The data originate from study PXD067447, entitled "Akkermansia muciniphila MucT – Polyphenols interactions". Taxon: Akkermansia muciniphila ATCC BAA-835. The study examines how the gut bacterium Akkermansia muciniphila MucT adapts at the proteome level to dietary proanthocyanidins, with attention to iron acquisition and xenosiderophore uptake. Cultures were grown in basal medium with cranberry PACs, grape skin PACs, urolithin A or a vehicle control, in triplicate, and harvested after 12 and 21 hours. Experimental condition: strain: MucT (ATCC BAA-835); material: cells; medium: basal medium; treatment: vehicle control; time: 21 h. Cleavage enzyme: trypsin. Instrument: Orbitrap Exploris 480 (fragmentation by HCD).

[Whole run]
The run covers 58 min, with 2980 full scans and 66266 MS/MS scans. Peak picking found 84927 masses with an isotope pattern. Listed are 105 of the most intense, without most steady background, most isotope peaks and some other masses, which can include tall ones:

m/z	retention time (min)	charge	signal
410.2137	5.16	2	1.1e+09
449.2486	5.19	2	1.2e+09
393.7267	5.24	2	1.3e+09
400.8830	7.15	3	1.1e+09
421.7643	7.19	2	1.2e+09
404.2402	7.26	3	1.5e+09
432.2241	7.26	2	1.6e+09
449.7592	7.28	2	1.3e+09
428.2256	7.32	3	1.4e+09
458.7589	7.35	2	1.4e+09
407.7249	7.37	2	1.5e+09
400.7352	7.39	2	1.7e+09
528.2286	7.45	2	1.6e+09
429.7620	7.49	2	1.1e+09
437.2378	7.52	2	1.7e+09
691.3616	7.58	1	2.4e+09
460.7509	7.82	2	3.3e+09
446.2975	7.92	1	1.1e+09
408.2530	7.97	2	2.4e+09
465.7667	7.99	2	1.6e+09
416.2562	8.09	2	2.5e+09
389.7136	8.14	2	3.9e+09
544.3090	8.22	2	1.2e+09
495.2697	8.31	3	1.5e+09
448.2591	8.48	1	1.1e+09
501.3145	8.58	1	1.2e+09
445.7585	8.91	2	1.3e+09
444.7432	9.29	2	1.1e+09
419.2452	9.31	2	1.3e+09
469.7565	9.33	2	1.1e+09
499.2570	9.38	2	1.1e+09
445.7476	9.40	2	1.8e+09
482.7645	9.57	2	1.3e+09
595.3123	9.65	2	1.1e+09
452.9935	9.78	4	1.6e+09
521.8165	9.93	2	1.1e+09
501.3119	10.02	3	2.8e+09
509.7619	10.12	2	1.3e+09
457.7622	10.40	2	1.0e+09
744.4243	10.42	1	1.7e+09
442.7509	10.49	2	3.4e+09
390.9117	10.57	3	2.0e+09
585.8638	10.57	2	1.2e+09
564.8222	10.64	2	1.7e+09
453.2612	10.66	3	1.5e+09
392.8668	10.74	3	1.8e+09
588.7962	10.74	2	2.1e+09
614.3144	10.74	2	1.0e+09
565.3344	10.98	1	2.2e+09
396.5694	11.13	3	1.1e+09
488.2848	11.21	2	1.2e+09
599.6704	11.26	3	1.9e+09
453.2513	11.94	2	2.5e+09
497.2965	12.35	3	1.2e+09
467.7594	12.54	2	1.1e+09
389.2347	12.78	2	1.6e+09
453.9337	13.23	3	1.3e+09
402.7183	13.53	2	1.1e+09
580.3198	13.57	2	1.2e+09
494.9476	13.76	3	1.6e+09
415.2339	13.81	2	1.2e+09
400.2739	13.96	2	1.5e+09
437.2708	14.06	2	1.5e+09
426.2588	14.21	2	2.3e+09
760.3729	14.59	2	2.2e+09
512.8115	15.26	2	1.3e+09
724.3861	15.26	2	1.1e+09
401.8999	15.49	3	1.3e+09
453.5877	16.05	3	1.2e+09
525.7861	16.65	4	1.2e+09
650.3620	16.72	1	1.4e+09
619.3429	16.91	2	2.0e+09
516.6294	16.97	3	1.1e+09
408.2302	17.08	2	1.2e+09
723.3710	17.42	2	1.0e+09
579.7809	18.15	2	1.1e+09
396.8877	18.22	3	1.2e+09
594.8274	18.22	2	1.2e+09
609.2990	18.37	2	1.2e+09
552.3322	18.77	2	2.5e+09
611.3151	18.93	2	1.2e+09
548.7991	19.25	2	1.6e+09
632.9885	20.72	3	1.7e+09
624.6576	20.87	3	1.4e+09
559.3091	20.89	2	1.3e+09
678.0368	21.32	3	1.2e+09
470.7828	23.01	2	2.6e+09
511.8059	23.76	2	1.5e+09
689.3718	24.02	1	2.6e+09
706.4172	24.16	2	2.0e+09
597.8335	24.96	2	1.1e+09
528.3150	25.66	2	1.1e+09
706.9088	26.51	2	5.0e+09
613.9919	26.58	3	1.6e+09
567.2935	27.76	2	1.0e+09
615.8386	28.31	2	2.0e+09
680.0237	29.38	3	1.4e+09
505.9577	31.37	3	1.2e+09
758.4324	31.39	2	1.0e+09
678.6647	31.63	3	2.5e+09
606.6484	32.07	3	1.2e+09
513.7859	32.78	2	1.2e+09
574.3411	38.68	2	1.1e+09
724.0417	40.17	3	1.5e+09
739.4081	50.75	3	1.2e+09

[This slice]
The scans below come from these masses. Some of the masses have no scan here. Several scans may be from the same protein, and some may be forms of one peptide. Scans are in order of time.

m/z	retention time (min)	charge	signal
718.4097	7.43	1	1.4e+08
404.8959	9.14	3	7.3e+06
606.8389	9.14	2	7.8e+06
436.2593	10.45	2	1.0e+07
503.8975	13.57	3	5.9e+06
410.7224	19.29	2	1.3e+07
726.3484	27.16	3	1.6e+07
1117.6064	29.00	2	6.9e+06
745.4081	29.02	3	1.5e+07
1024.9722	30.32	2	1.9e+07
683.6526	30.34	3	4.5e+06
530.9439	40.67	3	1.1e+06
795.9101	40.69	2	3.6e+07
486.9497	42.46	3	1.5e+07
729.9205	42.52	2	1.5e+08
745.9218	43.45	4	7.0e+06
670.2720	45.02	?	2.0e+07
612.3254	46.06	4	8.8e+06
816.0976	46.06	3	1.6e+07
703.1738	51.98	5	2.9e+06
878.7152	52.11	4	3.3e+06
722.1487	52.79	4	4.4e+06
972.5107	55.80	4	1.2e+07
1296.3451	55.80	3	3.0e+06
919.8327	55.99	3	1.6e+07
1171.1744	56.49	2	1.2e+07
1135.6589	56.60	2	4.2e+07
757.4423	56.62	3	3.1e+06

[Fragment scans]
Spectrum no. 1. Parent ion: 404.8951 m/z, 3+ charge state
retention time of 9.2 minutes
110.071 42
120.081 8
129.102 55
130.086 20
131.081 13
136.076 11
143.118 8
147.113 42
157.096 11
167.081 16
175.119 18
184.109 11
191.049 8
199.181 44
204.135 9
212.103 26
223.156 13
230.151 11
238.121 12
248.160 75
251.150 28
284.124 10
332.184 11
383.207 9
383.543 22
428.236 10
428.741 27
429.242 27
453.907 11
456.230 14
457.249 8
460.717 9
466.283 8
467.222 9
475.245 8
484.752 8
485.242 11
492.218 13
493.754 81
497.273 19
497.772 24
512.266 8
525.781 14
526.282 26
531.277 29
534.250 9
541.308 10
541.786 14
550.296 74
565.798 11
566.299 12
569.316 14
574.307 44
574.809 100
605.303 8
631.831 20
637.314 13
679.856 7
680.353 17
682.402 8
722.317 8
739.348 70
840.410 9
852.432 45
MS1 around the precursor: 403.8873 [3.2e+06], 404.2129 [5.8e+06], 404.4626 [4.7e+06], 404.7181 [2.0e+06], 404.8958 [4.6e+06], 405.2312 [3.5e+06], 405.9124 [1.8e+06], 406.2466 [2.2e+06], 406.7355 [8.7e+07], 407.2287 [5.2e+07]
Leading candidate: LLGRNQPADTK
Estimated confidence: firm, 99%
Runners-up: none
From: N-acetyl-gamma-glutamyl-phosphate reductase (argC, B2UKZ6)
Fragment assignments: 129.10 is y1-H2O+; 130.09 is y1-NH3+; 147.11 is y1+; 199.18 is a2+; 230.15 is y2-H2O+; 248.16 is y2+; 284.12 is int PAD; 456.23 is int GRNQ; 484.75 is y9-H2O++; 485.24 is y9-NH3++; 493.75 is y9++; 531.28 is y5+; 541.79 is y10-NH3++; 550.30 is y10++; 682.40 is b6+

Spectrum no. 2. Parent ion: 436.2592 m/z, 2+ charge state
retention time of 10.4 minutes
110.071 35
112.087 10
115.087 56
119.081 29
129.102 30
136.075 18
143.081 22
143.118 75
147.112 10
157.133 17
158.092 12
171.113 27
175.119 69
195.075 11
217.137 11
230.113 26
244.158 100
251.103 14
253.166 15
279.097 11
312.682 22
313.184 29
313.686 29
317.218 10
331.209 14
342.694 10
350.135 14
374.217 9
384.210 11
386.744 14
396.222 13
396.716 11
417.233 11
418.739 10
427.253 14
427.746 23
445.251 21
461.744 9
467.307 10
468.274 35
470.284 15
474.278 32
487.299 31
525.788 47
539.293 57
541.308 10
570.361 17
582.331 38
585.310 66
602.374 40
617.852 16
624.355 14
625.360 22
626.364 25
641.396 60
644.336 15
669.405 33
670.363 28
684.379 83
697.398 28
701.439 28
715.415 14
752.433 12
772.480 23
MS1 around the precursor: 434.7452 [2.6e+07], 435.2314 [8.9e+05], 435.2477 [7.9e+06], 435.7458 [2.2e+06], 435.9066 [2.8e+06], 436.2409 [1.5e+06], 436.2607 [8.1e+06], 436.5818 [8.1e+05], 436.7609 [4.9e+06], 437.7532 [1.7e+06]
Leading candidate: GLVDRGVR
Estimated confidence: good, 90%
Runners-up: none
From: N-acetyl-gamma-glutamyl-phosphate reductase (argC, B2UKZ6)
Fragment assignments: 112.09 is imm. R-NH3; 143.12 is a2+; 158.09 is y1-NH3+; 171.11 is b2+; 175.12 is y1+; 244.16 is y4++; 331.21 is y3+; 342.69 is y6-NH3++; 427.25 is prec-H2O++; 427.75 is prec-NH3++; 470.28 is y4-NH3+; 541.31 is b5+; 585.31 is y5-NH3+; 669.41 is a7+; 684.38 is y6-NH3+; 697.40 is b7+

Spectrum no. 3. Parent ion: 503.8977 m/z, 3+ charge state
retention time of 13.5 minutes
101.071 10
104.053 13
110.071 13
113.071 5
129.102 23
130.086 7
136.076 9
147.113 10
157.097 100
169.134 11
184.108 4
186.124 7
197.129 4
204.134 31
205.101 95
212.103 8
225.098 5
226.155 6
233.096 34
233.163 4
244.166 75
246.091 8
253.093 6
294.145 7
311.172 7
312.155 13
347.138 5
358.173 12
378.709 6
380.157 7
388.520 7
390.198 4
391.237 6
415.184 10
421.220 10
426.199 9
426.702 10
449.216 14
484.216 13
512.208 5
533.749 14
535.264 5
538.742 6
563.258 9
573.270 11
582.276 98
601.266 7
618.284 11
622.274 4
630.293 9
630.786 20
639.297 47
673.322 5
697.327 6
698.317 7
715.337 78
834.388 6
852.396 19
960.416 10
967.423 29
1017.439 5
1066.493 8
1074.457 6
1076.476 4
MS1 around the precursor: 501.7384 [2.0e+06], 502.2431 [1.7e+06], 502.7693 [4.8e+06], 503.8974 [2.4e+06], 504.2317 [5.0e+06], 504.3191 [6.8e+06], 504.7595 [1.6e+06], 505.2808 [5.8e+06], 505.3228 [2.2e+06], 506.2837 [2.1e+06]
Leading candidate: TNCVDIGWAYDPR
Estimated confidence: tentative, 60%
Runners-up: none
From: N-acetyl-gamma-glutamyl-phosphate reductase (argC, B2UKZ6), if the peptide is right
Fragment assignments: 136.08 is imm. Y; 639.30 is y11-NH3++; 960.42 is b9+

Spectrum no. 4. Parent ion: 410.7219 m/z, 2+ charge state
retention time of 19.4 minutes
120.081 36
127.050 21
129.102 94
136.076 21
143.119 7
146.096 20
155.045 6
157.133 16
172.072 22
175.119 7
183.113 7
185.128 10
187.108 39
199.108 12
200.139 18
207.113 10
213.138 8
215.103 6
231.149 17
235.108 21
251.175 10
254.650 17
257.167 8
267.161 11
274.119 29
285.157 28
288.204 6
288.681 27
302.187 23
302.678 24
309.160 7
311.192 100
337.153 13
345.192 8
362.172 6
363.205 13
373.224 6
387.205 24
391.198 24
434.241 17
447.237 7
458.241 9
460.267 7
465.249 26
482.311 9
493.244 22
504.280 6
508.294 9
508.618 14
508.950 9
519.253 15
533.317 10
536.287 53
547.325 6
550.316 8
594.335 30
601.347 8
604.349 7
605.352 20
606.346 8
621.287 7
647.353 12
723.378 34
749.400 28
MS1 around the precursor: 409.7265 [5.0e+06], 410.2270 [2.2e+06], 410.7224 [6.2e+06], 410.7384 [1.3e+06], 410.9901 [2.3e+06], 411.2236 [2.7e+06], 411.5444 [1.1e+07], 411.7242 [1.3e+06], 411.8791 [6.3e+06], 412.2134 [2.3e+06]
Leading candidate: unknown

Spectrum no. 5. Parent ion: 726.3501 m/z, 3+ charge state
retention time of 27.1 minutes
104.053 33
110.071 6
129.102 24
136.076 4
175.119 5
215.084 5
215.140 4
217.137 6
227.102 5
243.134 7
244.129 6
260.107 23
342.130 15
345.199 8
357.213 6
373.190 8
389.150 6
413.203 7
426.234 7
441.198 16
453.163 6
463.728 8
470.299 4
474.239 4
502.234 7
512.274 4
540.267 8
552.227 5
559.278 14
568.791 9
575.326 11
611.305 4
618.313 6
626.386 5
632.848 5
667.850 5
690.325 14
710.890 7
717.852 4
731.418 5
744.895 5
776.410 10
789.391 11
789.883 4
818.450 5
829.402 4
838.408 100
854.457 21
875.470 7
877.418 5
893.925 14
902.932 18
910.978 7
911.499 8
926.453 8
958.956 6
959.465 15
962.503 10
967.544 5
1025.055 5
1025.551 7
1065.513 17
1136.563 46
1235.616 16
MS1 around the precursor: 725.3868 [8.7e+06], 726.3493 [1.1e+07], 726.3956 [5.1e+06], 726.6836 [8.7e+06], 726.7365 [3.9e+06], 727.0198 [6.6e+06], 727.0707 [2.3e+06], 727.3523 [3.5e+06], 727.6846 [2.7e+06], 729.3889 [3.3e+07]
Leading candidate: AGMLEPEDVVACSGSGVSGAGRK
Estimated confidence: firm, 99%
Runners-up: none
From: N-acetyl-gamma-glutamyl-phosphate reductase (argC, B2UKZ6)
Fragment assignments: 104.05 is imm. M; 129.10 is y1-H2O+; 215.14 is int LE-CO; 227.10 is int EP; 243.13 is int LE; 244.13 is int SGV; 260.11 is b3+; 342.13 is int PED; 345.20 is a4+; 373.19 is b4+; 441.20 is int PEDV; 474.24 is a5+; 502.23 is b5+; 540.27 is int PEDVV; 575.33 is y6+; 611.31 is int PEDVVA; 618.31 is y14++; 667.85 is y15++; 731.42 is y8+; 789.88 is y17++; 818.45 is y9+; 829.40 is y18-H2O++; 838.41 is y18++; 875.47 is y10+; 893.93 is y19-H2O++; 902.93 is y19++; 959.47 is y20++; 962.50 is y11+; 1065.51 is y12+; 1235.62 is y14+

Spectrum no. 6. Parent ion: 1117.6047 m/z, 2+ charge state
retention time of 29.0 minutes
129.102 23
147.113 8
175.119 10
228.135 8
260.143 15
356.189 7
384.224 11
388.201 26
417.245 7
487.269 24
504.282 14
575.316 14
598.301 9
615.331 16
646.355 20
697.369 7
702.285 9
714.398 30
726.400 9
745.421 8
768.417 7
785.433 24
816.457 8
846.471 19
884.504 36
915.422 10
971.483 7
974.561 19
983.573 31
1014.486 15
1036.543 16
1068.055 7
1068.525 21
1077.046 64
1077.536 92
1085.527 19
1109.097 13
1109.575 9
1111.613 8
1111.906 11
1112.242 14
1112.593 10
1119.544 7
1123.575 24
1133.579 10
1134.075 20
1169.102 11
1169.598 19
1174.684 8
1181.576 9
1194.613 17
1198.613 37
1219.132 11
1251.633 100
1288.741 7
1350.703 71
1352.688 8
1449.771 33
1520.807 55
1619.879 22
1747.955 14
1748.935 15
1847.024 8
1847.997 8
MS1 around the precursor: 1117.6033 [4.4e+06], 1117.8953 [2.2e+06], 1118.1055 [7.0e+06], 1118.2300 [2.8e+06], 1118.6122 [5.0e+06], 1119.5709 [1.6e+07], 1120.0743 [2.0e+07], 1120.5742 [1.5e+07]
Leading candidate: MKQVQVAVVGASGYTGQELLR
Estimated confidence: firm, 99%
Runners-up: none
From: N-acetyl-gamma-glutamyl-phosphate reductase (argC, B2UKZ6)
Fragment assignments: 175.12 is y1+; 228.14 is int QV; 260.14 is b2+; 388.20 is b3+; 487.27 is b4+; 598.30 is b5-NH3+; 615.33 is b5+; 697.37 is b6-NH3+; 714.40 is b6+; 785.43 is b7+; 816.46 is y7+; 884.50 is b8+; 983.57 is b9+; 1036.54 is y9+; 1109.10 is prec-NH3++; 1123.58 is y10+; 1194.61 is y11+; 1251.63 is y12+; 1350.70 is y13+; 1449.77 is y14+; 1520.81 is y15+; 1619.88 is y16+
Likely interfering peptide: GKEENQTQVALPNGGNFDYNSIKTVAASGNVK/3 at m/z 1117.56, with 147.11 is y1+; 417.25 is y4+; 504.28 is y5+; 575.32 is y6+; 646.36 is y7+; 745.42 is y8+; 846.47 is y9+; 915.42 is b8+; 974.56 is y10+; 1014.49 is b9+; 1085.53 is b10+; 1174.68 is y12+; 1198.61 is b11+

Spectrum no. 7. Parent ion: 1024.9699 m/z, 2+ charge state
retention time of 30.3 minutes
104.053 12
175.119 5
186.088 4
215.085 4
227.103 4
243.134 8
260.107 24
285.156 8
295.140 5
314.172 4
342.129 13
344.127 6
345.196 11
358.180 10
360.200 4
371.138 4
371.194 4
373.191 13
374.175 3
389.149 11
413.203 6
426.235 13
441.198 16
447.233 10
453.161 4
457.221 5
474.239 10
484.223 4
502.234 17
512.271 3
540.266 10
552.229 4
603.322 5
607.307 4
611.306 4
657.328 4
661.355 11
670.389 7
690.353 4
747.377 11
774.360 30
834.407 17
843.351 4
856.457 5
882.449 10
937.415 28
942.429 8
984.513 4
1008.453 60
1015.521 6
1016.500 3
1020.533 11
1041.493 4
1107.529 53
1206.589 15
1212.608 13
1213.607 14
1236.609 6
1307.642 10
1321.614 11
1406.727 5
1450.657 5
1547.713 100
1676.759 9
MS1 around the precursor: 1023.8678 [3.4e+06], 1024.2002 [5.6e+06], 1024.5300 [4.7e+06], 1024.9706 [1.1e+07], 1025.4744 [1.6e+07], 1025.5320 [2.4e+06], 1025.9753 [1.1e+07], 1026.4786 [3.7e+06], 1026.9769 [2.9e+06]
Compared with scan 5, the neutral mass is about 128.10 Da lighter. The peaks in common include that scan's b3+, b4+ and b5+. Shifted by that mass: that scan's y6+ to 447.23 (y5+ here), y8+ to 603.32 (y7+ here), y9+ to 690.35 (y8+ here), y10+ to 747.38 (y9+ here), y11+ to 834.41 (y10+ here).
Leading candidate: AGMLEPEDVVACSGSGVSGAGR
Estimated confidence: firm, 99%
Runners-up: none
From: N-acetyl-gamma-glutamyl-phosphate reductase (argC, B2UKZ6)
Fragment assignments: 104.05 is imm. M; 175.12 is y1+; 186.09 is int GAG; 227.10 is int EP; 243.13 is int LE; 260.11 is b3+; 314.17 is int DVV; 342.13 is int PED; 345.20 is a4+; 360.20 is y4+; 373.19 is b4+; 374.18 is int MLE; 441.20 is int PEDV; 447.23 is y5+; 474.24 is a5+; 484.22 is b5-H2O+; 502.23 is b5+; 540.27 is int PEDVV; 603.32 is y7+; 611.31 is int PEDVVA; 690.35 is y8+; 747.38 is y9+; 774.36 is y17++; 834.41 is y10+; 843.35 is b8+; 937.42 is y11+; 942.43 is b9+; 1008.45 is y12+; 1041.49 is b10+; 1107.53 is y13+; 1206.59 is y14+; 1321.61 is y15+; 1450.66 is y16+; 1547.71 is y17+; 1676.76 is y18+
Likely interfering peptide: QKHLKFDVILANGTEYPMQGEPVAIDR/3 at m/z 1023.87, with 670.39 is y6+; 856.46 is y8+; 984.51 is y9+; 1212.61 is y11+

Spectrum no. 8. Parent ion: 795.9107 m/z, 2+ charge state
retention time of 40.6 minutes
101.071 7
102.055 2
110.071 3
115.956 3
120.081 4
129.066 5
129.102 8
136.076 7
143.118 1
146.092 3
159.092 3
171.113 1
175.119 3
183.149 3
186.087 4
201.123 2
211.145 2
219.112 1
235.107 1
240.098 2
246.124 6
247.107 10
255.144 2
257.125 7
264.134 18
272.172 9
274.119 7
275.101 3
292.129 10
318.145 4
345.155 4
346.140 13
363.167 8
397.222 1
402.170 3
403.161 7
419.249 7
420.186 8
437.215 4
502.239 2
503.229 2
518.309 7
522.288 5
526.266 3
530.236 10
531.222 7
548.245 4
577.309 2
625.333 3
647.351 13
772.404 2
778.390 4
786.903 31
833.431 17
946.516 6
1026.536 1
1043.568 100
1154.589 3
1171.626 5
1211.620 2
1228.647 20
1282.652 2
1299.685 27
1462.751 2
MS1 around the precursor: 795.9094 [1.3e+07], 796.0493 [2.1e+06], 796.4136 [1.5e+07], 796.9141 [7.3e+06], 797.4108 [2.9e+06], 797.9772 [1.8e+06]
Leading candidate: QYAGQPLWEVFPR
Estimated confidence: firm, 99%
Runners-up: none
From: N-acetyl-gamma-glutamyl-phosphate reductase (argC, B2UKZ6)
Fragment assignments: 101.07 is a1+; 102.06 is imm. E; 120.08 is imm. F; 129.07 is int AG; 136.08 is imm. Y; 159.09 is imm. W; 175.12 is y1+; 183.15 is int PL-CO; 186.09 is int GQ; 211.15 is int PL; 235.11 is int YA; 255.14 is y2-NH3+; 257.13 is int AGQ; 264.13 is a2+; 272.17 is y2+; 274.12 is b2-H2O+; 275.10 is b2-NH3+; 292.13 is b2+; 345.16 is b3-H2O+; 346.14 is b3-NH3+; 363.17 is b3+; 397.22 is int PLW; 403.16 is b4-NH3+; 420.19 is b4+; 518.31 is y4+; 522.29 is y8++; 526.27 is int PLWE; 530.24 is b5-H2O+; 531.22 is b5-NH3+; 548.25 is b5+; 577.31 is y9-H2O++; 625.33 is int PLWEV; 647.35 is y5+; 772.40 is int PLWEVF; 786.90 is prec-H2O++; 833.43 is y6+; 946.52 is y7+; 1026.54 is y8-NH3+; 1043.57 is y8+; 1154.59 is y9-NH3+; 1171.63 is y9+; 1211.62 is y10-NH3+; 1228.65 is y10+; 1282.65 is y11-NH3+; 1299.69 is y11+; 1462.75 is y12+

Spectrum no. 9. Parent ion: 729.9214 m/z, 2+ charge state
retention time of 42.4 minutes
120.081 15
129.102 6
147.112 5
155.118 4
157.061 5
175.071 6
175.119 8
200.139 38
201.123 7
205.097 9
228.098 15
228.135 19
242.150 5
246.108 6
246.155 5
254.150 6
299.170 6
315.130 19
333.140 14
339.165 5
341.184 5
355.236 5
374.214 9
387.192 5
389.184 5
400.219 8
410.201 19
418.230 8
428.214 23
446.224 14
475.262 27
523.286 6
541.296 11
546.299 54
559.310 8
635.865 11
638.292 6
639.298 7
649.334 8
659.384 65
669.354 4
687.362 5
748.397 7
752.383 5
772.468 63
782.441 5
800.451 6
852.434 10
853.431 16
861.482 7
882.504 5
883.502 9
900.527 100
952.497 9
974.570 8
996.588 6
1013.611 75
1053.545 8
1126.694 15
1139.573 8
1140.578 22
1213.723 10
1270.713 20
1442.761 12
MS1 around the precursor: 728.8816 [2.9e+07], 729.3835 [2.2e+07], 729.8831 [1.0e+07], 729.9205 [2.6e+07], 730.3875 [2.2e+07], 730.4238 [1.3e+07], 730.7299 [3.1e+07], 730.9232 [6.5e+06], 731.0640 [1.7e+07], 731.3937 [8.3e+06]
Leading candidate: SSASLLQLLATQAR
Estimated confidence: firm, 99%
Runners-up: none
From: Transcriptional regulator, AsnC family (Amuc_1770, B2UMN2)
Fragment assignments: 157.06 is b2-H2O+; 175.07 is b2+; 175.12 is y1+; 201.12 is int SL; 228.10 is b3-H2O+; 242.15 is int LQ; 246.11 is b3+; 246.16 is y2+; 315.13 is b4-H2O+; 333.14 is b4+; 355.24 is int LLQ; 374.21 is y3+; 418.23 is a5+; 428.21 is b5-H2O+; 446.22 is b5+; 475.26 is y4+; 541.30 is b6-H2O+; 546.30 is y5+; 559.31 is b6+; 659.38 is y6+; 669.35 is b7-H2O+; 687.36 is b7+; 772.47 is y7+; 782.44 is b8-H2O+; 800.45 is b8+; 883.50 is y8-NH3+; 900.53 is y8+; 996.59 is y9-NH3+; 1013.61 is y9+; 1126.69 is y10+; 1213.72 is y11+
Likely interfering peptide: NIASFTIGDPAQLLVNMKEK/3 at m/z 730.39, with 147.11 is y1+; 228.14 is b2+; 299.17 is b3+; 649.33 is y5+; 748.40 is y6+; 861.48 is y7+; 974.57 is y8+; 1270.71 is y11+; 1442.76 is y13+

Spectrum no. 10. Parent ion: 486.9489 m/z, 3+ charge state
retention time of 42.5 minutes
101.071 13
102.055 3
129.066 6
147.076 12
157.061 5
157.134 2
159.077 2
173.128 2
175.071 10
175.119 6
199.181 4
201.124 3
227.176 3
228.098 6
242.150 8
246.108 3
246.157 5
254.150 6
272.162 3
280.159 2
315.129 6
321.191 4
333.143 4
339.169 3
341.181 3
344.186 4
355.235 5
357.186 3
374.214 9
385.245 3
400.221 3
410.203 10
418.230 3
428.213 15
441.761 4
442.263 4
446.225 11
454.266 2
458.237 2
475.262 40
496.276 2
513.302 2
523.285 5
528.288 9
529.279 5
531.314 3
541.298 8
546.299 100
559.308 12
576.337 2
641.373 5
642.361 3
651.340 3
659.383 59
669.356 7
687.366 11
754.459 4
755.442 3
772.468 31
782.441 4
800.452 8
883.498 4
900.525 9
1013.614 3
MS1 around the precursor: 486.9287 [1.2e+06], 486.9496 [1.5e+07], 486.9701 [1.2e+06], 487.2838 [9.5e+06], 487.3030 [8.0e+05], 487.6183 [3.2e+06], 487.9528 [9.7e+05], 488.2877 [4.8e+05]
Same neutral mass as scan 9, at another charge and at about the same time. The peaks in common include scan 9's y2+, y3+, y4+, y5+, y6+, y7+, y8+ and y9+.
Leading candidate: SSASLLQLLATQAR
Estimated confidence: firm, 99%
Runners-up: none
From: Transcriptional regulator, AsnC family (Amuc_1770, B2UMN2)
Fragment assignments: 101.07 is imm. Q; 147.08 is a2+; 157.06 is b2-H2O+; 159.08 is int SA; 173.13 is int SL-CO; 175.07 is b2+; 175.12 is y1+; 199.18 is int LL-CO; 201.12 is int SL; 227.18 is int LL; 228.10 is b3-H2O+; 242.15 is int LQ; 246.11 is b3+; 246.16 is y2+; 254.15 is int ASL-H2O; 272.16 is int ASL; 315.13 is b4-H2O+; 321.19 is y6-H2O++; 333.14 is b4+; 355.24 is int LLQ; 357.19 is y3-NH3+; 374.21 is y3+; 385.25 is int ASLL; 418.23 is a5+; 428.21 is b5-H2O+; 441.76 is y8-H2O++; 442.26 is int SLLQ; 446.23 is b5+; 458.24 is y4-NH3+; 475.26 is y4+; 528.29 is y5-H2O+; 531.31 is a6+; 541.30 is b6-H2O+; 546.30 is y5+; 559.31 is b6+; 641.37 is y6-H2O+; 642.36 is y6-NH3+; 659.38 is y6+; 669.36 is b7-H2O+; 687.37 is b7+; 754.46 is y7-H2O+; 755.44 is y7-NH3+; 772.47 is y7+; 782.44 is b8-H2O+; 800.45 is b8+; 883.50 is y8-NH3+; 900.53 is y8+; 1013.61 is y9+

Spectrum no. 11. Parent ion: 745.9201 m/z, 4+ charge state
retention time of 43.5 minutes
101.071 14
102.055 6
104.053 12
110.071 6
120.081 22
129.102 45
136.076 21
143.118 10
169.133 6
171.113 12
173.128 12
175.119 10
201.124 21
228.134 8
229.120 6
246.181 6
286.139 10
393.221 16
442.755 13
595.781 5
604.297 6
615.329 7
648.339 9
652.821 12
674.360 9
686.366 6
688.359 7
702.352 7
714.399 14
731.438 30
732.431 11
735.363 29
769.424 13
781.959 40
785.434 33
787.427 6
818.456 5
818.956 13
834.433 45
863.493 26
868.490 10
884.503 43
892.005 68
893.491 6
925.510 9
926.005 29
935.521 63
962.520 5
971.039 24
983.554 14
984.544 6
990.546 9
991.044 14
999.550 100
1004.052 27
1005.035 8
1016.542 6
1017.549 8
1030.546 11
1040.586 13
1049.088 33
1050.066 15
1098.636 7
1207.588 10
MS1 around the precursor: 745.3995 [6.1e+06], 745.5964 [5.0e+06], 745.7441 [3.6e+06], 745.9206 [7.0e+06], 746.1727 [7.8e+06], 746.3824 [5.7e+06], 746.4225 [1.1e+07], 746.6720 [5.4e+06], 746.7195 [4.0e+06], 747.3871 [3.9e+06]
Compared with scan 6, the neutral mass is about 746.46 Da heavier. The peaks in common include scan 6's b5+, b6+, b7+, b8+ and y1+.
Leading candidate: MKQVQVAVVGASGYTGQELLRILLNHR
Estimated confidence: firm, 99%
Runners-up: none
From: N-acetyl-gamma-glutamyl-phosphate reductase (argC, B2UKZ6)
Fragment assignments: 101.07 is imm. Q; 102.06 is imm. E; 104.05 is imm. M; 110.07 is imm. H; 136.08 is imm. Y; 143.12 is int VA-CO; 171.11 is int VA; 175.12 is y1+; 228.13 is int QV; 393.22 is b7++; 442.76 is b8++; 615.33 is b5+; 714.40 is b6+; 731.44 is y12++; 781.96 is y13++; 785.43 is b7+; 863.49 is y14++; 884.50 is b8+; 892.01 is y15++; 935.52 is y16++; 962.52 is y17-NH3++; 971.04 is y17++; 990.55 is y18-H2O++; 991.04 is y18-NH3++; 999.55 is y18++; 1030.55 is b20++; 1040.59 is b10+; 1049.09 is y19++

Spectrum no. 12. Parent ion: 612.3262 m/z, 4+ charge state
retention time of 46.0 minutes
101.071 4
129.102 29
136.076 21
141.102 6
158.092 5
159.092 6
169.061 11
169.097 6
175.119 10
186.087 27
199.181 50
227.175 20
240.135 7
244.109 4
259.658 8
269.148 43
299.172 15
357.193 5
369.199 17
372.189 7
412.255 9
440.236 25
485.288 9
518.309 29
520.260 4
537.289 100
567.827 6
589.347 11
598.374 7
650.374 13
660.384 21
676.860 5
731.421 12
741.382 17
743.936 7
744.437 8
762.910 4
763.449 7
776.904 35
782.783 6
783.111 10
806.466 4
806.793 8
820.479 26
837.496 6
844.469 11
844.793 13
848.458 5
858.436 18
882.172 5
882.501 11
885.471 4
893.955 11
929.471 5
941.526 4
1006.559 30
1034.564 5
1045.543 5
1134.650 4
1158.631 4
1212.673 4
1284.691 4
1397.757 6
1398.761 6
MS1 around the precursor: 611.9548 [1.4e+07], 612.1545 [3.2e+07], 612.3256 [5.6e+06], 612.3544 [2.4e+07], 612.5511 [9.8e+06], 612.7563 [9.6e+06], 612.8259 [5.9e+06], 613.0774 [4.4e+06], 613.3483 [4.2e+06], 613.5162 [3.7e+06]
Leading candidate: KGADPESVGRLLEEAYAAAPFVR
Estimated confidence: good, 90%
Runners-up: none
From: N-acetyl-gamma-glutamyl-phosphate reductase (argC, B2UKZ6)
Fragment assignments: 136.08 is imm. Y; 158.09 is y1-NH3+; 169.10 is b2-NH3+; 175.12 is y1+; 240.14 is b3-NH3+; 259.66 is y4++; 372.19 is b4+; 518.31 is y4+; 589.35 is y5+; 660.38 is y6+; 676.86 is b13++; 731.42 is y7+; 741.38 is b14++; 776.90 is b15++; 858.44 is b16++; 893.96 is b17++; 929.47 is b18++
Likely interfering peptide: ILGQLNAGDLFRGLTPAALKWGILPAGHR/5 at m/z 611.95, with 227.18 is b2+; 369.20 is y3+; 412.26 is b4+; 440.24 is y4+; 537.29 is y5+; 650.37 is y6+; 820.48 is y8+; 1006.56 is y9+; 1134.65 is y10+

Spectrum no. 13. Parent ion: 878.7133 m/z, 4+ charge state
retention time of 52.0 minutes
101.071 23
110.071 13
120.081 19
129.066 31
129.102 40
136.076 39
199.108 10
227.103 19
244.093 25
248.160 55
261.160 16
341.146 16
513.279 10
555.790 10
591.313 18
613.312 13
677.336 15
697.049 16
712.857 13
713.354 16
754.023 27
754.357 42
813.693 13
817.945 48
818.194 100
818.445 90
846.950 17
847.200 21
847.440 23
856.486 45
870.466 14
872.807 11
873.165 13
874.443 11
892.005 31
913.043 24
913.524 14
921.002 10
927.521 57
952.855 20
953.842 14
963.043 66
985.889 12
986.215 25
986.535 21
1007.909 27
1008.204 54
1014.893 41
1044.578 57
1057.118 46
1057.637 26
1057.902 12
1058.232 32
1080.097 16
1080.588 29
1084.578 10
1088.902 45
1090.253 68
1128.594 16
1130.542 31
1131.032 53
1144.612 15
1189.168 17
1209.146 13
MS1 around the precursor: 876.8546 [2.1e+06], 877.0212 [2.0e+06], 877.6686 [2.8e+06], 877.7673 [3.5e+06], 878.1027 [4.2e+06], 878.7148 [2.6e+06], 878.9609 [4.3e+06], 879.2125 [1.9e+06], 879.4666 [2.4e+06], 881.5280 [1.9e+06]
Leading candidate: GADPESVGRLLEEAYAAAPFVRLLGRNQPADTK
Estimated confidence: good, 90%
Runners-up: none
From: N-acetyl-gamma-glutamyl-phosphate reductase (argC, B2UKZ6)
Fragment assignments: 101.07 is a2+; 120.08 is imm. F; 129.07 is b2+; 129.10 is y1-H2O+; 136.08 is imm. Y; 199.11 is int PE-CO; 227.10 is int PE; 244.09 is b3+; 248.16 is y2+; 341.15 is b4+; 677.34 is b13++; 712.86 is b14++; 713.35 is b14++ M+1; 817.95 is y30++++; 818.19 is y30++++ M+1; 818.45 is y30++++ M+2; 856.49 is y15++; 892.01 is y16++; 927.52 is y17++; 952.86 is y26+++; 963.04 is y18++; 985.89 is y27+++; 986.22 is y27+++ M+1; 1014.89 is y28+++; 1044.58 is y19++; 1057.90 is y29+++; 1058.23 is y29+++ M+1; 1080.10 is y20++; 1088.90 is b31+++; 1090.25 is y30+++; 1128.59 is y31+++; 1144.61 is y21++; 1209.15 is y22++

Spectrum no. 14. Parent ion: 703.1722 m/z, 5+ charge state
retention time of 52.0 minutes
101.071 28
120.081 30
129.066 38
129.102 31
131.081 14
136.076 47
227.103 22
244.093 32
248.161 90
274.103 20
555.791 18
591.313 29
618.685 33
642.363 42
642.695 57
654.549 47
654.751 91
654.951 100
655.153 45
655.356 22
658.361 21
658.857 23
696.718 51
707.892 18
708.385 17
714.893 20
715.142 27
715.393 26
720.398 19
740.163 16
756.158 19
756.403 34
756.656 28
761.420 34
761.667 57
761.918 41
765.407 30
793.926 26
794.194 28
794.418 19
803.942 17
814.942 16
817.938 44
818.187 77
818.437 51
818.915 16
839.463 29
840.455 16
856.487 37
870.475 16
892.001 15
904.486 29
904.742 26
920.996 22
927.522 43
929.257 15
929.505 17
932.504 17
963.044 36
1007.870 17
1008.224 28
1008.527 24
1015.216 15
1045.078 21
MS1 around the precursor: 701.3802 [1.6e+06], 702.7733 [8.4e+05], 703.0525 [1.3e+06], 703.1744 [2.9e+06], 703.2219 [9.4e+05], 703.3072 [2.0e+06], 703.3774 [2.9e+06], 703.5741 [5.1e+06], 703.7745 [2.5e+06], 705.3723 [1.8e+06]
Same neutral mass as scan 13, in a different charge state and at about the same time. Recurring here: that scan's b2+, b3+, y2+, y15++, y16++, y17++ and y18++.
Leading candidate: GADPESVGRLLEEAYAAAPFVRLLGRNQPADTK
Estimated confidence: good, 90%
Runners-up: none
From: N-acetyl-gamma-glutamyl-phosphate reductase (argC, B2UKZ6)
Fragment assignments: 101.07 is a2+; 120.08 is imm. F; 129.07 is b2+; 129.10 is y1-H2O+; 136.08 is imm. Y; 244.09 is b3+; 248.16 is y2+; 618.69 is y17+++; 642.36 is y18+++; 642.70 is y18+++ M+1; 696.72 is y19+++; 720.40 is y20+++; 856.49 is y15++; 892.00 is y16++; 927.52 is y17++; 963.04 is y18++

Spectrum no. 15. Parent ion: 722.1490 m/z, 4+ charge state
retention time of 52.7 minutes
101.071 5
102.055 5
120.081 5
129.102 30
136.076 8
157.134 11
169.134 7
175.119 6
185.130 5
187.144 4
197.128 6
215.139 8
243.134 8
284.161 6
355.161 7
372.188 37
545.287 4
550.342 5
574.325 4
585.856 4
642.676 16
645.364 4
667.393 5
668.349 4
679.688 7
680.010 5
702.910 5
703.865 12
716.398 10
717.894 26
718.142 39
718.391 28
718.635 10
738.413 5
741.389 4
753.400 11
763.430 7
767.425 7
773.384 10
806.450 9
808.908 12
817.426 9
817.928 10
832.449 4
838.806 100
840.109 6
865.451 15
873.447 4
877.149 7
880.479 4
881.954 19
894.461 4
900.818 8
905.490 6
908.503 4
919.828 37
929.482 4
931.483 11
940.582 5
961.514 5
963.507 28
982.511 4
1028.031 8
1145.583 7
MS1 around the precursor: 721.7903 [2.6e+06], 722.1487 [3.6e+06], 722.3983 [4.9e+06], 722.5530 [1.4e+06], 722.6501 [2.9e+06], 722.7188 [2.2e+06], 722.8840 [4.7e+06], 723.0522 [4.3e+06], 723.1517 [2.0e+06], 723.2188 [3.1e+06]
Against scan 12, this peptide measures about 439.29 Da heavier. Shared peaks include that scan's b4+, b14++, b18++ and y1+.
Leading candidate: KGADPESVGRLLEEAYAAAPFVRLLGR
Estimated confidence: firm, 99%
Runners-up: none
From: N-acetyl-gamma-glutamyl-phosphate reductase (argC, B2UKZ6)
Fragment assignments: 102.06 is imm. E; 120.08 is b3-H2O++; 136.08 is imm. Y; 175.12 is y1+; 215.14 is int LE-CO; 243.13 is int LE; 355.16 is b4-NH3+; 372.19 is b4+; 550.34 is y10++; 585.86 is y11++; 667.39 is y12++; 668.35 is b13-NH3++; 702.91 is y13++; 717.89 is prec-NH3++++; 718.14 is prec-NH3++++ M+1; 718.39 is prec-NH3++++ M+2; 718.64 is prec-NH3++++ M+3; 741.39 is b14++; 763.43 is y21+++; 767.43 is y14++; 806.45 is y22+++; 838.81 is y23+++; 877.15 is y24+++; 900.82 is y25+++; 919.83 is y26+++; 929.48 is b18++; 940.58 is y8-NH3+

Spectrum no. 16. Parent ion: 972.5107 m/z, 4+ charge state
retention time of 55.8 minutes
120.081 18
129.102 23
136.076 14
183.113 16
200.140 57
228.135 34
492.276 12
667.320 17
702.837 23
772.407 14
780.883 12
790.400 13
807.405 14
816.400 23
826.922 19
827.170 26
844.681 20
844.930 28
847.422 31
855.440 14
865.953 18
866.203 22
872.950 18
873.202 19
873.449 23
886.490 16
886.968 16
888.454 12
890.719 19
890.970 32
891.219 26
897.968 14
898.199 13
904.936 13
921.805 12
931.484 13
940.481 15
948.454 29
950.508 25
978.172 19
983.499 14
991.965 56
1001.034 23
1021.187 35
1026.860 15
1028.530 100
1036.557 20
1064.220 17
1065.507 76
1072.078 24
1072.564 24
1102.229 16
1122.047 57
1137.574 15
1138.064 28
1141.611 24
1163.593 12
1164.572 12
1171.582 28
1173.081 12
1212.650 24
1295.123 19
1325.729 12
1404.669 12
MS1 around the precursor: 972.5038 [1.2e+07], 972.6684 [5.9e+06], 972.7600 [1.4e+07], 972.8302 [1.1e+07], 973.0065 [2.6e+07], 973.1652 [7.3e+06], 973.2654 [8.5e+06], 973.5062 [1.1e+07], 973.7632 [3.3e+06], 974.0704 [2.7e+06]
Leading candidate: QVPGSGLKFTDSDVEAIAATGAEVAFLALPHGVAASYAR
Estimated confidence: good, 90%
Runners-up: none
From: N-acetyl-gamma-glutamyl-phosphate reductase (argC, B2UKZ6)
Fragment assignments: 120.08 is imm. F; 136.08 is imm. Y; 200.14 is a2+; 228.14 is b2+; 780.88 is b15++; 807.41 is b16-H2O++; 816.40 is b16++; 872.95 is b17++; 873.45 is b17++ M+1; 886.49 is y17++; 931.48 is y9+; 950.51 is y19++; 1001.03 is y20++; 1028.53 is y10+; 1036.56 is y21++; 1072.08 is y22++; 1141.61 is y11+; 1163.59 is b24-H2O++; 1212.65 is y12+; 1325.73 is y13+

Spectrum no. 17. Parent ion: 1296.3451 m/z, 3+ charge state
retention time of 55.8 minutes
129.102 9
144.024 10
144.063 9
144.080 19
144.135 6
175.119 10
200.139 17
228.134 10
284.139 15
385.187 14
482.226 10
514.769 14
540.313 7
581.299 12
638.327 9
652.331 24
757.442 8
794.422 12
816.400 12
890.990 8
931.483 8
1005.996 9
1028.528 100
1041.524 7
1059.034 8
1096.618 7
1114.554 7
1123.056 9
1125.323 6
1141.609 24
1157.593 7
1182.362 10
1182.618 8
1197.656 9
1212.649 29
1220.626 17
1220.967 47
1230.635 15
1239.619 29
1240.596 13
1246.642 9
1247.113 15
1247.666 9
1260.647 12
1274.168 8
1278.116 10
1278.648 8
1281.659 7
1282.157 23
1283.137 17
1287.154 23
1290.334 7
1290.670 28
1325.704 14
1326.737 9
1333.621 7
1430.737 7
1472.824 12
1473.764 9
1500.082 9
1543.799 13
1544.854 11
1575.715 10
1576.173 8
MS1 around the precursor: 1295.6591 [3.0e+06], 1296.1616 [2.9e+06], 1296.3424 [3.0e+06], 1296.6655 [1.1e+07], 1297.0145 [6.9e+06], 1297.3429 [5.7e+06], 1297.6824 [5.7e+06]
The same neutral mass as scan 16, at another charge and at about the same time. Recurring here: that scan's b2+, b16++, y9+, y10+, y11+ and y12+.
Leading candidate: QVPGSGLKFTDSDVEAIAATGAEVAFLALPHGVAASYAR
Estimated confidence: good, 90%
Runners-up: none
From: N-acetyl-gamma-glutamyl-phosphate reductase (argC, B2UKZ6)
Fragment assignments: 175.12 is y1+; 200.14 is a2+; 228.13 is b2+; 514.77 is y10++; 540.31 is int PGSGLK; 638.33 is y6+; 794.42 is y8+; 816.40 is b16++; 931.48 is y9+; 1028.53 is y10+; 1114.55 is b23-NH3++; 1123.06 is b23++; 1141.61 is y11+; 1212.65 is y12+; 1220.63 is y37+++; 1220.97 is y37+++ M+1; 1281.66 is b26++; 1290.33 is prec-H2O+++; 1290.67 is prec-NH3+++; 1472.82 is y14+

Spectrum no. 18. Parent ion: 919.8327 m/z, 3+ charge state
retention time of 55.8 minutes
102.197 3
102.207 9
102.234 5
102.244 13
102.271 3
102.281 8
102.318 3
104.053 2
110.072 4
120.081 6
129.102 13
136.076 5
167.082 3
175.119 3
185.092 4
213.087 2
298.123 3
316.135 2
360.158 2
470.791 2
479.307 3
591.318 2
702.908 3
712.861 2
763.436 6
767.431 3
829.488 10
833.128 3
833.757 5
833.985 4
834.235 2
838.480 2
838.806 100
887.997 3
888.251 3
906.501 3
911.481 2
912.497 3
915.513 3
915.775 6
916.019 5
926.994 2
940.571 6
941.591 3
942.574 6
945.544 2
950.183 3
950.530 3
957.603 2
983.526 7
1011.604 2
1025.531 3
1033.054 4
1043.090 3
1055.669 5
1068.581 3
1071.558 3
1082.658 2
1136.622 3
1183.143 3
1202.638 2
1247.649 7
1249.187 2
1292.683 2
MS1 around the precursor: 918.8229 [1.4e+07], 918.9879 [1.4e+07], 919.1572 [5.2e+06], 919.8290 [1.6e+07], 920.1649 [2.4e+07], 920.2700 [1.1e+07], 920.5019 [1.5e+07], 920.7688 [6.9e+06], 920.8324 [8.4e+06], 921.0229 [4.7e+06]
Against scan 15, the neutral mass is about 128.09 Da lighter. Shared peaks include that scan's y1+, y13++, y14++ and y23+++.
Leading candidate: GADPESVGRLLEEAYAAAPFVRLLGR
Estimated confidence: tentative, 60%
Runners-up: none
From: N-acetyl-gamma-glutamyl-phosphate reductase (argC, B2UKZ6), if the peptide is right
Fragment assignments: 120.08 is imm. F; 136.08 is imm. Y; 175.12 is y1+; 470.79 is y8-NH3++; 479.31 is y8++; 702.91 is y13++; 712.86 is b14++; 767.43 is y14++; 838.81 is y23+++; 940.57 is y8-NH3+; 957.60 is y8+; 1011.60 is y9-NH3+; 1043.09 is y19-NH3++; 1082.66 is y10-NH3+; 1249.19 is y23-NH3++

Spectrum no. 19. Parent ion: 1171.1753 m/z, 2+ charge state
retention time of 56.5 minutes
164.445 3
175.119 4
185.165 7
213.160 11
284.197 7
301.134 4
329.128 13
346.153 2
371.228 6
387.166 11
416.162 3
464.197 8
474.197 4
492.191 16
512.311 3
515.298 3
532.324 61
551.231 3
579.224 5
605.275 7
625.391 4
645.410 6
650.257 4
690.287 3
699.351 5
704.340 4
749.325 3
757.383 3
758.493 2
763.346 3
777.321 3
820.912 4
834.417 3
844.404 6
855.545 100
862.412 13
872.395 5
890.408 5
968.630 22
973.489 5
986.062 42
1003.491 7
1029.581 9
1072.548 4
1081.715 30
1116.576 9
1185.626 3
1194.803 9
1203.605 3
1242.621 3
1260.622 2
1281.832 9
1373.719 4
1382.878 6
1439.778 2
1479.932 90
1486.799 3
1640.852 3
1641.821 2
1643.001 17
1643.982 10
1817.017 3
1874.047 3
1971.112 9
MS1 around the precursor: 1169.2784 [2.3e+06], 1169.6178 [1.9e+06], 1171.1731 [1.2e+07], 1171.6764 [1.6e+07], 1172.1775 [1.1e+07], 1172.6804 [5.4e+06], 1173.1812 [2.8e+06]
Leading candidate: IVASPGC[Propionamide]YPTSILLPLIPLFR
Estimated confidence: fair, 75%
Runners-up: none
From: N-acetyl-gamma-glutamyl-phosphate reductase (argC, B2UKZ6), if the peptide is right
Fragment assignments: 175.12 is y1+; 185.17 is a2+; 213.16 is b2+; 284.20 is b3+; 329.13 is int PGC[Propionamide]; 371.23 is b4+; 416.16 is int SPGC[Propionamide]; 492.19 is int PGC[Propionamide]Y; 512.31 is int PTSIL; 515.30 is y4-NH3+; 532.32 is y4+; 625.39 is int PTSILL; 645.41 is y5+; 699.35 is b7+; 758.49 is y6+; 834.42 is a8+; 844.40 is b8-H2O+; 855.55 is y7+; 862.41 is b8+; 968.63 is y8+; 986.06 is y17++; 1029.58 is y18++; 1081.72 is y9+; 1194.80 is y10+; 1242.62 is b12-H2O+; 1260.62 is b12+; 1281.83 is y11+; 1373.72 is b13+; 1382.88 is y12+; 1479.93 is y13+; 1486.80 is b14+; 1643.00 is y14+; 1874.05 is y16+; 1971.11 is y17+

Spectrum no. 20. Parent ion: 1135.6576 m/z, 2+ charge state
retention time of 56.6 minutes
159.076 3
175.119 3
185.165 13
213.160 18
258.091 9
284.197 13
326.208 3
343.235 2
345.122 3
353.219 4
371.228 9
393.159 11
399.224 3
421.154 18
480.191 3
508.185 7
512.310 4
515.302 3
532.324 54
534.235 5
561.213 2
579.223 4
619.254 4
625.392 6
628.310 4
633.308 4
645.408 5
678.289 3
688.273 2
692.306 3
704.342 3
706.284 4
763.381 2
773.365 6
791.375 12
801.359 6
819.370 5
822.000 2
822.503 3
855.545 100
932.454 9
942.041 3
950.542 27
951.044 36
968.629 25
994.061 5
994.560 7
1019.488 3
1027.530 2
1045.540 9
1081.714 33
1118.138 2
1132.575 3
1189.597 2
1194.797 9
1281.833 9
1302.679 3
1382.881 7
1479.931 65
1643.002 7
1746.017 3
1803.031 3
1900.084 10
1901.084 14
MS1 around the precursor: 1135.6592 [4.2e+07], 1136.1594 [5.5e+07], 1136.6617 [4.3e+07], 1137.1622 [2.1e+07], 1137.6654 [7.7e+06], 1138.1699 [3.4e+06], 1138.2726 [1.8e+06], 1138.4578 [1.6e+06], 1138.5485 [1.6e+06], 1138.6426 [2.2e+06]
Leading candidate: IVASPGCYPTSILLPLIPLFR
Estimated confidence: firm, 99%
Runners-up: none
From: N-acetyl-gamma-glutamyl-phosphate reductase (argC, B2UKZ6)
Fragment assignments: 159.08 is int AS; 175.12 is y1+; 185.17 is a2+; 213.16 is b2+; 258.09 is int PGC; 284.20 is b3+; 343.24 is a4+; 345.12 is int SPGC; 353.22 is b4-H2O+; 371.23 is b4+; 399.22 is int PTSI; 421.15 is int PGCY; 512.31 is int PTSIL; 515.30 is y4-NH3+; 532.32 is y4+; 619.25 is int PGCYPT; 625.39 is int PTSILL; 628.31 is b7+; 645.41 is y5+; 763.38 is a8+; 773.37 is b8-H2O+; 791.38 is b8+; 822.00 is y14++; 822.50 is y14++ M+1; 855.55 is y7+; 950.54 is y17++; 951.04 is y17++ M+1; 968.63 is y8+; 994.06 is y18++; 994.56 is y18++ M+1; 1081.71 is y9+; 1189.60 is b12+; 1194.80 is y10+; 1281.83 is y11+; 1302.68 is b13+; 1382.88 is y12+; 1479.93 is y13+; 1643.00 is y14+; 1746.02 is y15+; 1803.03 is y16+; 1900.08 is y17+; 1901.08 is y17+ M+1

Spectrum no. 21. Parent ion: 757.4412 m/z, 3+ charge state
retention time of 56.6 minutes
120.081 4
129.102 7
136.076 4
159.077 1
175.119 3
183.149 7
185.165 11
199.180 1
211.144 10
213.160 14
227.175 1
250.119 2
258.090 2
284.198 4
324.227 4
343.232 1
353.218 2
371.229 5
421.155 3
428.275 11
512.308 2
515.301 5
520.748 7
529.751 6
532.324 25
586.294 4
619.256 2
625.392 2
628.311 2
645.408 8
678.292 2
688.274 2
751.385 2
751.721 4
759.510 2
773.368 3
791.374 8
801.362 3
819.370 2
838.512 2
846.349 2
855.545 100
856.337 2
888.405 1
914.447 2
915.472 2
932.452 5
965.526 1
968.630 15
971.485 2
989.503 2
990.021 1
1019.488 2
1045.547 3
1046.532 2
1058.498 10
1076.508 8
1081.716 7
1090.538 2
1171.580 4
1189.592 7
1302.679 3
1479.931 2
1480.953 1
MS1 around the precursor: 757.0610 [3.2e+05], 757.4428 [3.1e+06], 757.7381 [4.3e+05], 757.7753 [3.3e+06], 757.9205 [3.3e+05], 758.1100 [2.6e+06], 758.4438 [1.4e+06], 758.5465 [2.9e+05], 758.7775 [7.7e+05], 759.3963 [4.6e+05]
Same neutral mass as scan 20, at another charge and at about the same time. Recurring here: scan 20's b13+, y1+, y4+, y5+, y7+, y8+, y9+ and y13+.
Leading candidate: IVASPGCYPTSILLPLIPLFR
Estimated confidence: firm, 99%
Runners-up: none
From: N-acetyl-gamma-glutamyl-phosphate reductase (argC, B2UKZ6)
Fragment assignments: 120.08 is imm. F; 136.08 is imm. Y; 159.08 is int AS; 175.12 is y1+; 183.15 is int LP-CO; 185.17 is a2+; 199.18 is int IL-CO; 211.14 is int LP; 213.16 is b2+; 227.18 is int IL; 258.09 is int PGC; 284.20 is b3+; 324.23 is int LLP; 343.23 is a4+; 353.22 is b4-H2O+; 371.23 is b4+; 421.16 is int PGCY; 428.28 is y7++; 512.31 is int PTSIL; 515.30 is y4-NH3+; 532.32 is y4+; 619.26 is int PGCYPT; 625.39 is int PTSILL; 628.31 is b7+; 645.41 is y5+; 773.37 is b8-H2O+; 791.37 is b8+; 838.51 is y7-NH3+; 855.55 is y7+; 968.63 is y8+; 1058.50 is b11-H2O+; 1076.51 is b11+; 1081.72 is y9+; 1171.58 is b12-H2O+; 1189.59 is b12+; 1302.68 is b13+; 1479.93 is y13+

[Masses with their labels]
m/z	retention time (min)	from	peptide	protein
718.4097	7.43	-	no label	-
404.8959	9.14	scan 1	LLGRNQPADTK	argC
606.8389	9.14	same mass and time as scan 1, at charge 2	LLGRNQPADTK	argC
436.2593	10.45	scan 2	GLVDRGVR	argC
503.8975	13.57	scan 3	TNCVDIGWAYDPR (uncertain)	argC, if the peptide is right
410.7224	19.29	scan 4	no label	-
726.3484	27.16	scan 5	AGMLEPEDVVACSGSGVSGAGRK	argC
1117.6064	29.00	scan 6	MKQVQVAVVGASGYTGQELLR	argC
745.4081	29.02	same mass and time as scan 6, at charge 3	MKQVQVAVVGASGYTGQELLR	argC
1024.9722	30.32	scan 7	AGMLEPEDVVACSGSGVSGAGR	argC
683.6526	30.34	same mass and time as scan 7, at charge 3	AGMLEPEDVVACSGSGVSGAGR	argC
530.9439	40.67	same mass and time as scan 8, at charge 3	QYAGQPLWEVFPR	argC
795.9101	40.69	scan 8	QYAGQPLWEVFPR	argC
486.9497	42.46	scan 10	SSASLLQLLATQAR	Transcriptional regulator, AsnC family (B2UMN2)
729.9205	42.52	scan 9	SSASLLQLLATQAR	Transcriptional regulator, AsnC family (B2UMN2)
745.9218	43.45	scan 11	MKQVQVAVVGASGYTGQELLRILLNHR	argC
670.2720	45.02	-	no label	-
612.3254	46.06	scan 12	KGADPESVGRLLEEAYAAAPFVR	argC
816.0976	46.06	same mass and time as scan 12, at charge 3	KGADPESVGRLLEEAYAAAPFVR	argC
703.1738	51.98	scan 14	GADPESVGRLLEEAYAAAPFVRLLGRNQPADTK	argC
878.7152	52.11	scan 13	GADPESVGRLLEEAYAAAPFVRLLGRNQPADTK	argC
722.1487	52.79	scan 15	KGADPESVGRLLEEAYAAAPFVRLLGR	argC
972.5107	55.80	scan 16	QVPGSGLKFTDSDVEAIAATGAEVAFLALPHGVAASYAR	argC
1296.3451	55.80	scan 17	QVPGSGLKFTDSDVEAIAATGAEVAFLALPHGVAASYAR	argC
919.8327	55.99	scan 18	GADPESVGRLLEEAYAAAPFVRLLGR (uncertain)	argC, if the peptide is right
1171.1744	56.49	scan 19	IVASPGC[Propionamide]YPTSILLPLIPLFR (uncertain)	argC, if the peptide is right
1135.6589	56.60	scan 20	IVASPGCYPTSILLPLIPLFR	argC
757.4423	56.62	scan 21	IVASPGCYPTSILLPLIPLFR	argC

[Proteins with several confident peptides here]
- Scans 1, 2, 5, 6, 7, 8, 11, 12, 13, 14, 15, 16, 17, 20 and 21: 12 peptides of N-acetyl-gamma-glutamyl-phosphate reductase (argC, B2UKZ6). These scans cover residues 1-27, 38-50, 53-99, 149-192 and 257-290 of its 347 residues. Scans 3, 18 and 19 may belong here too.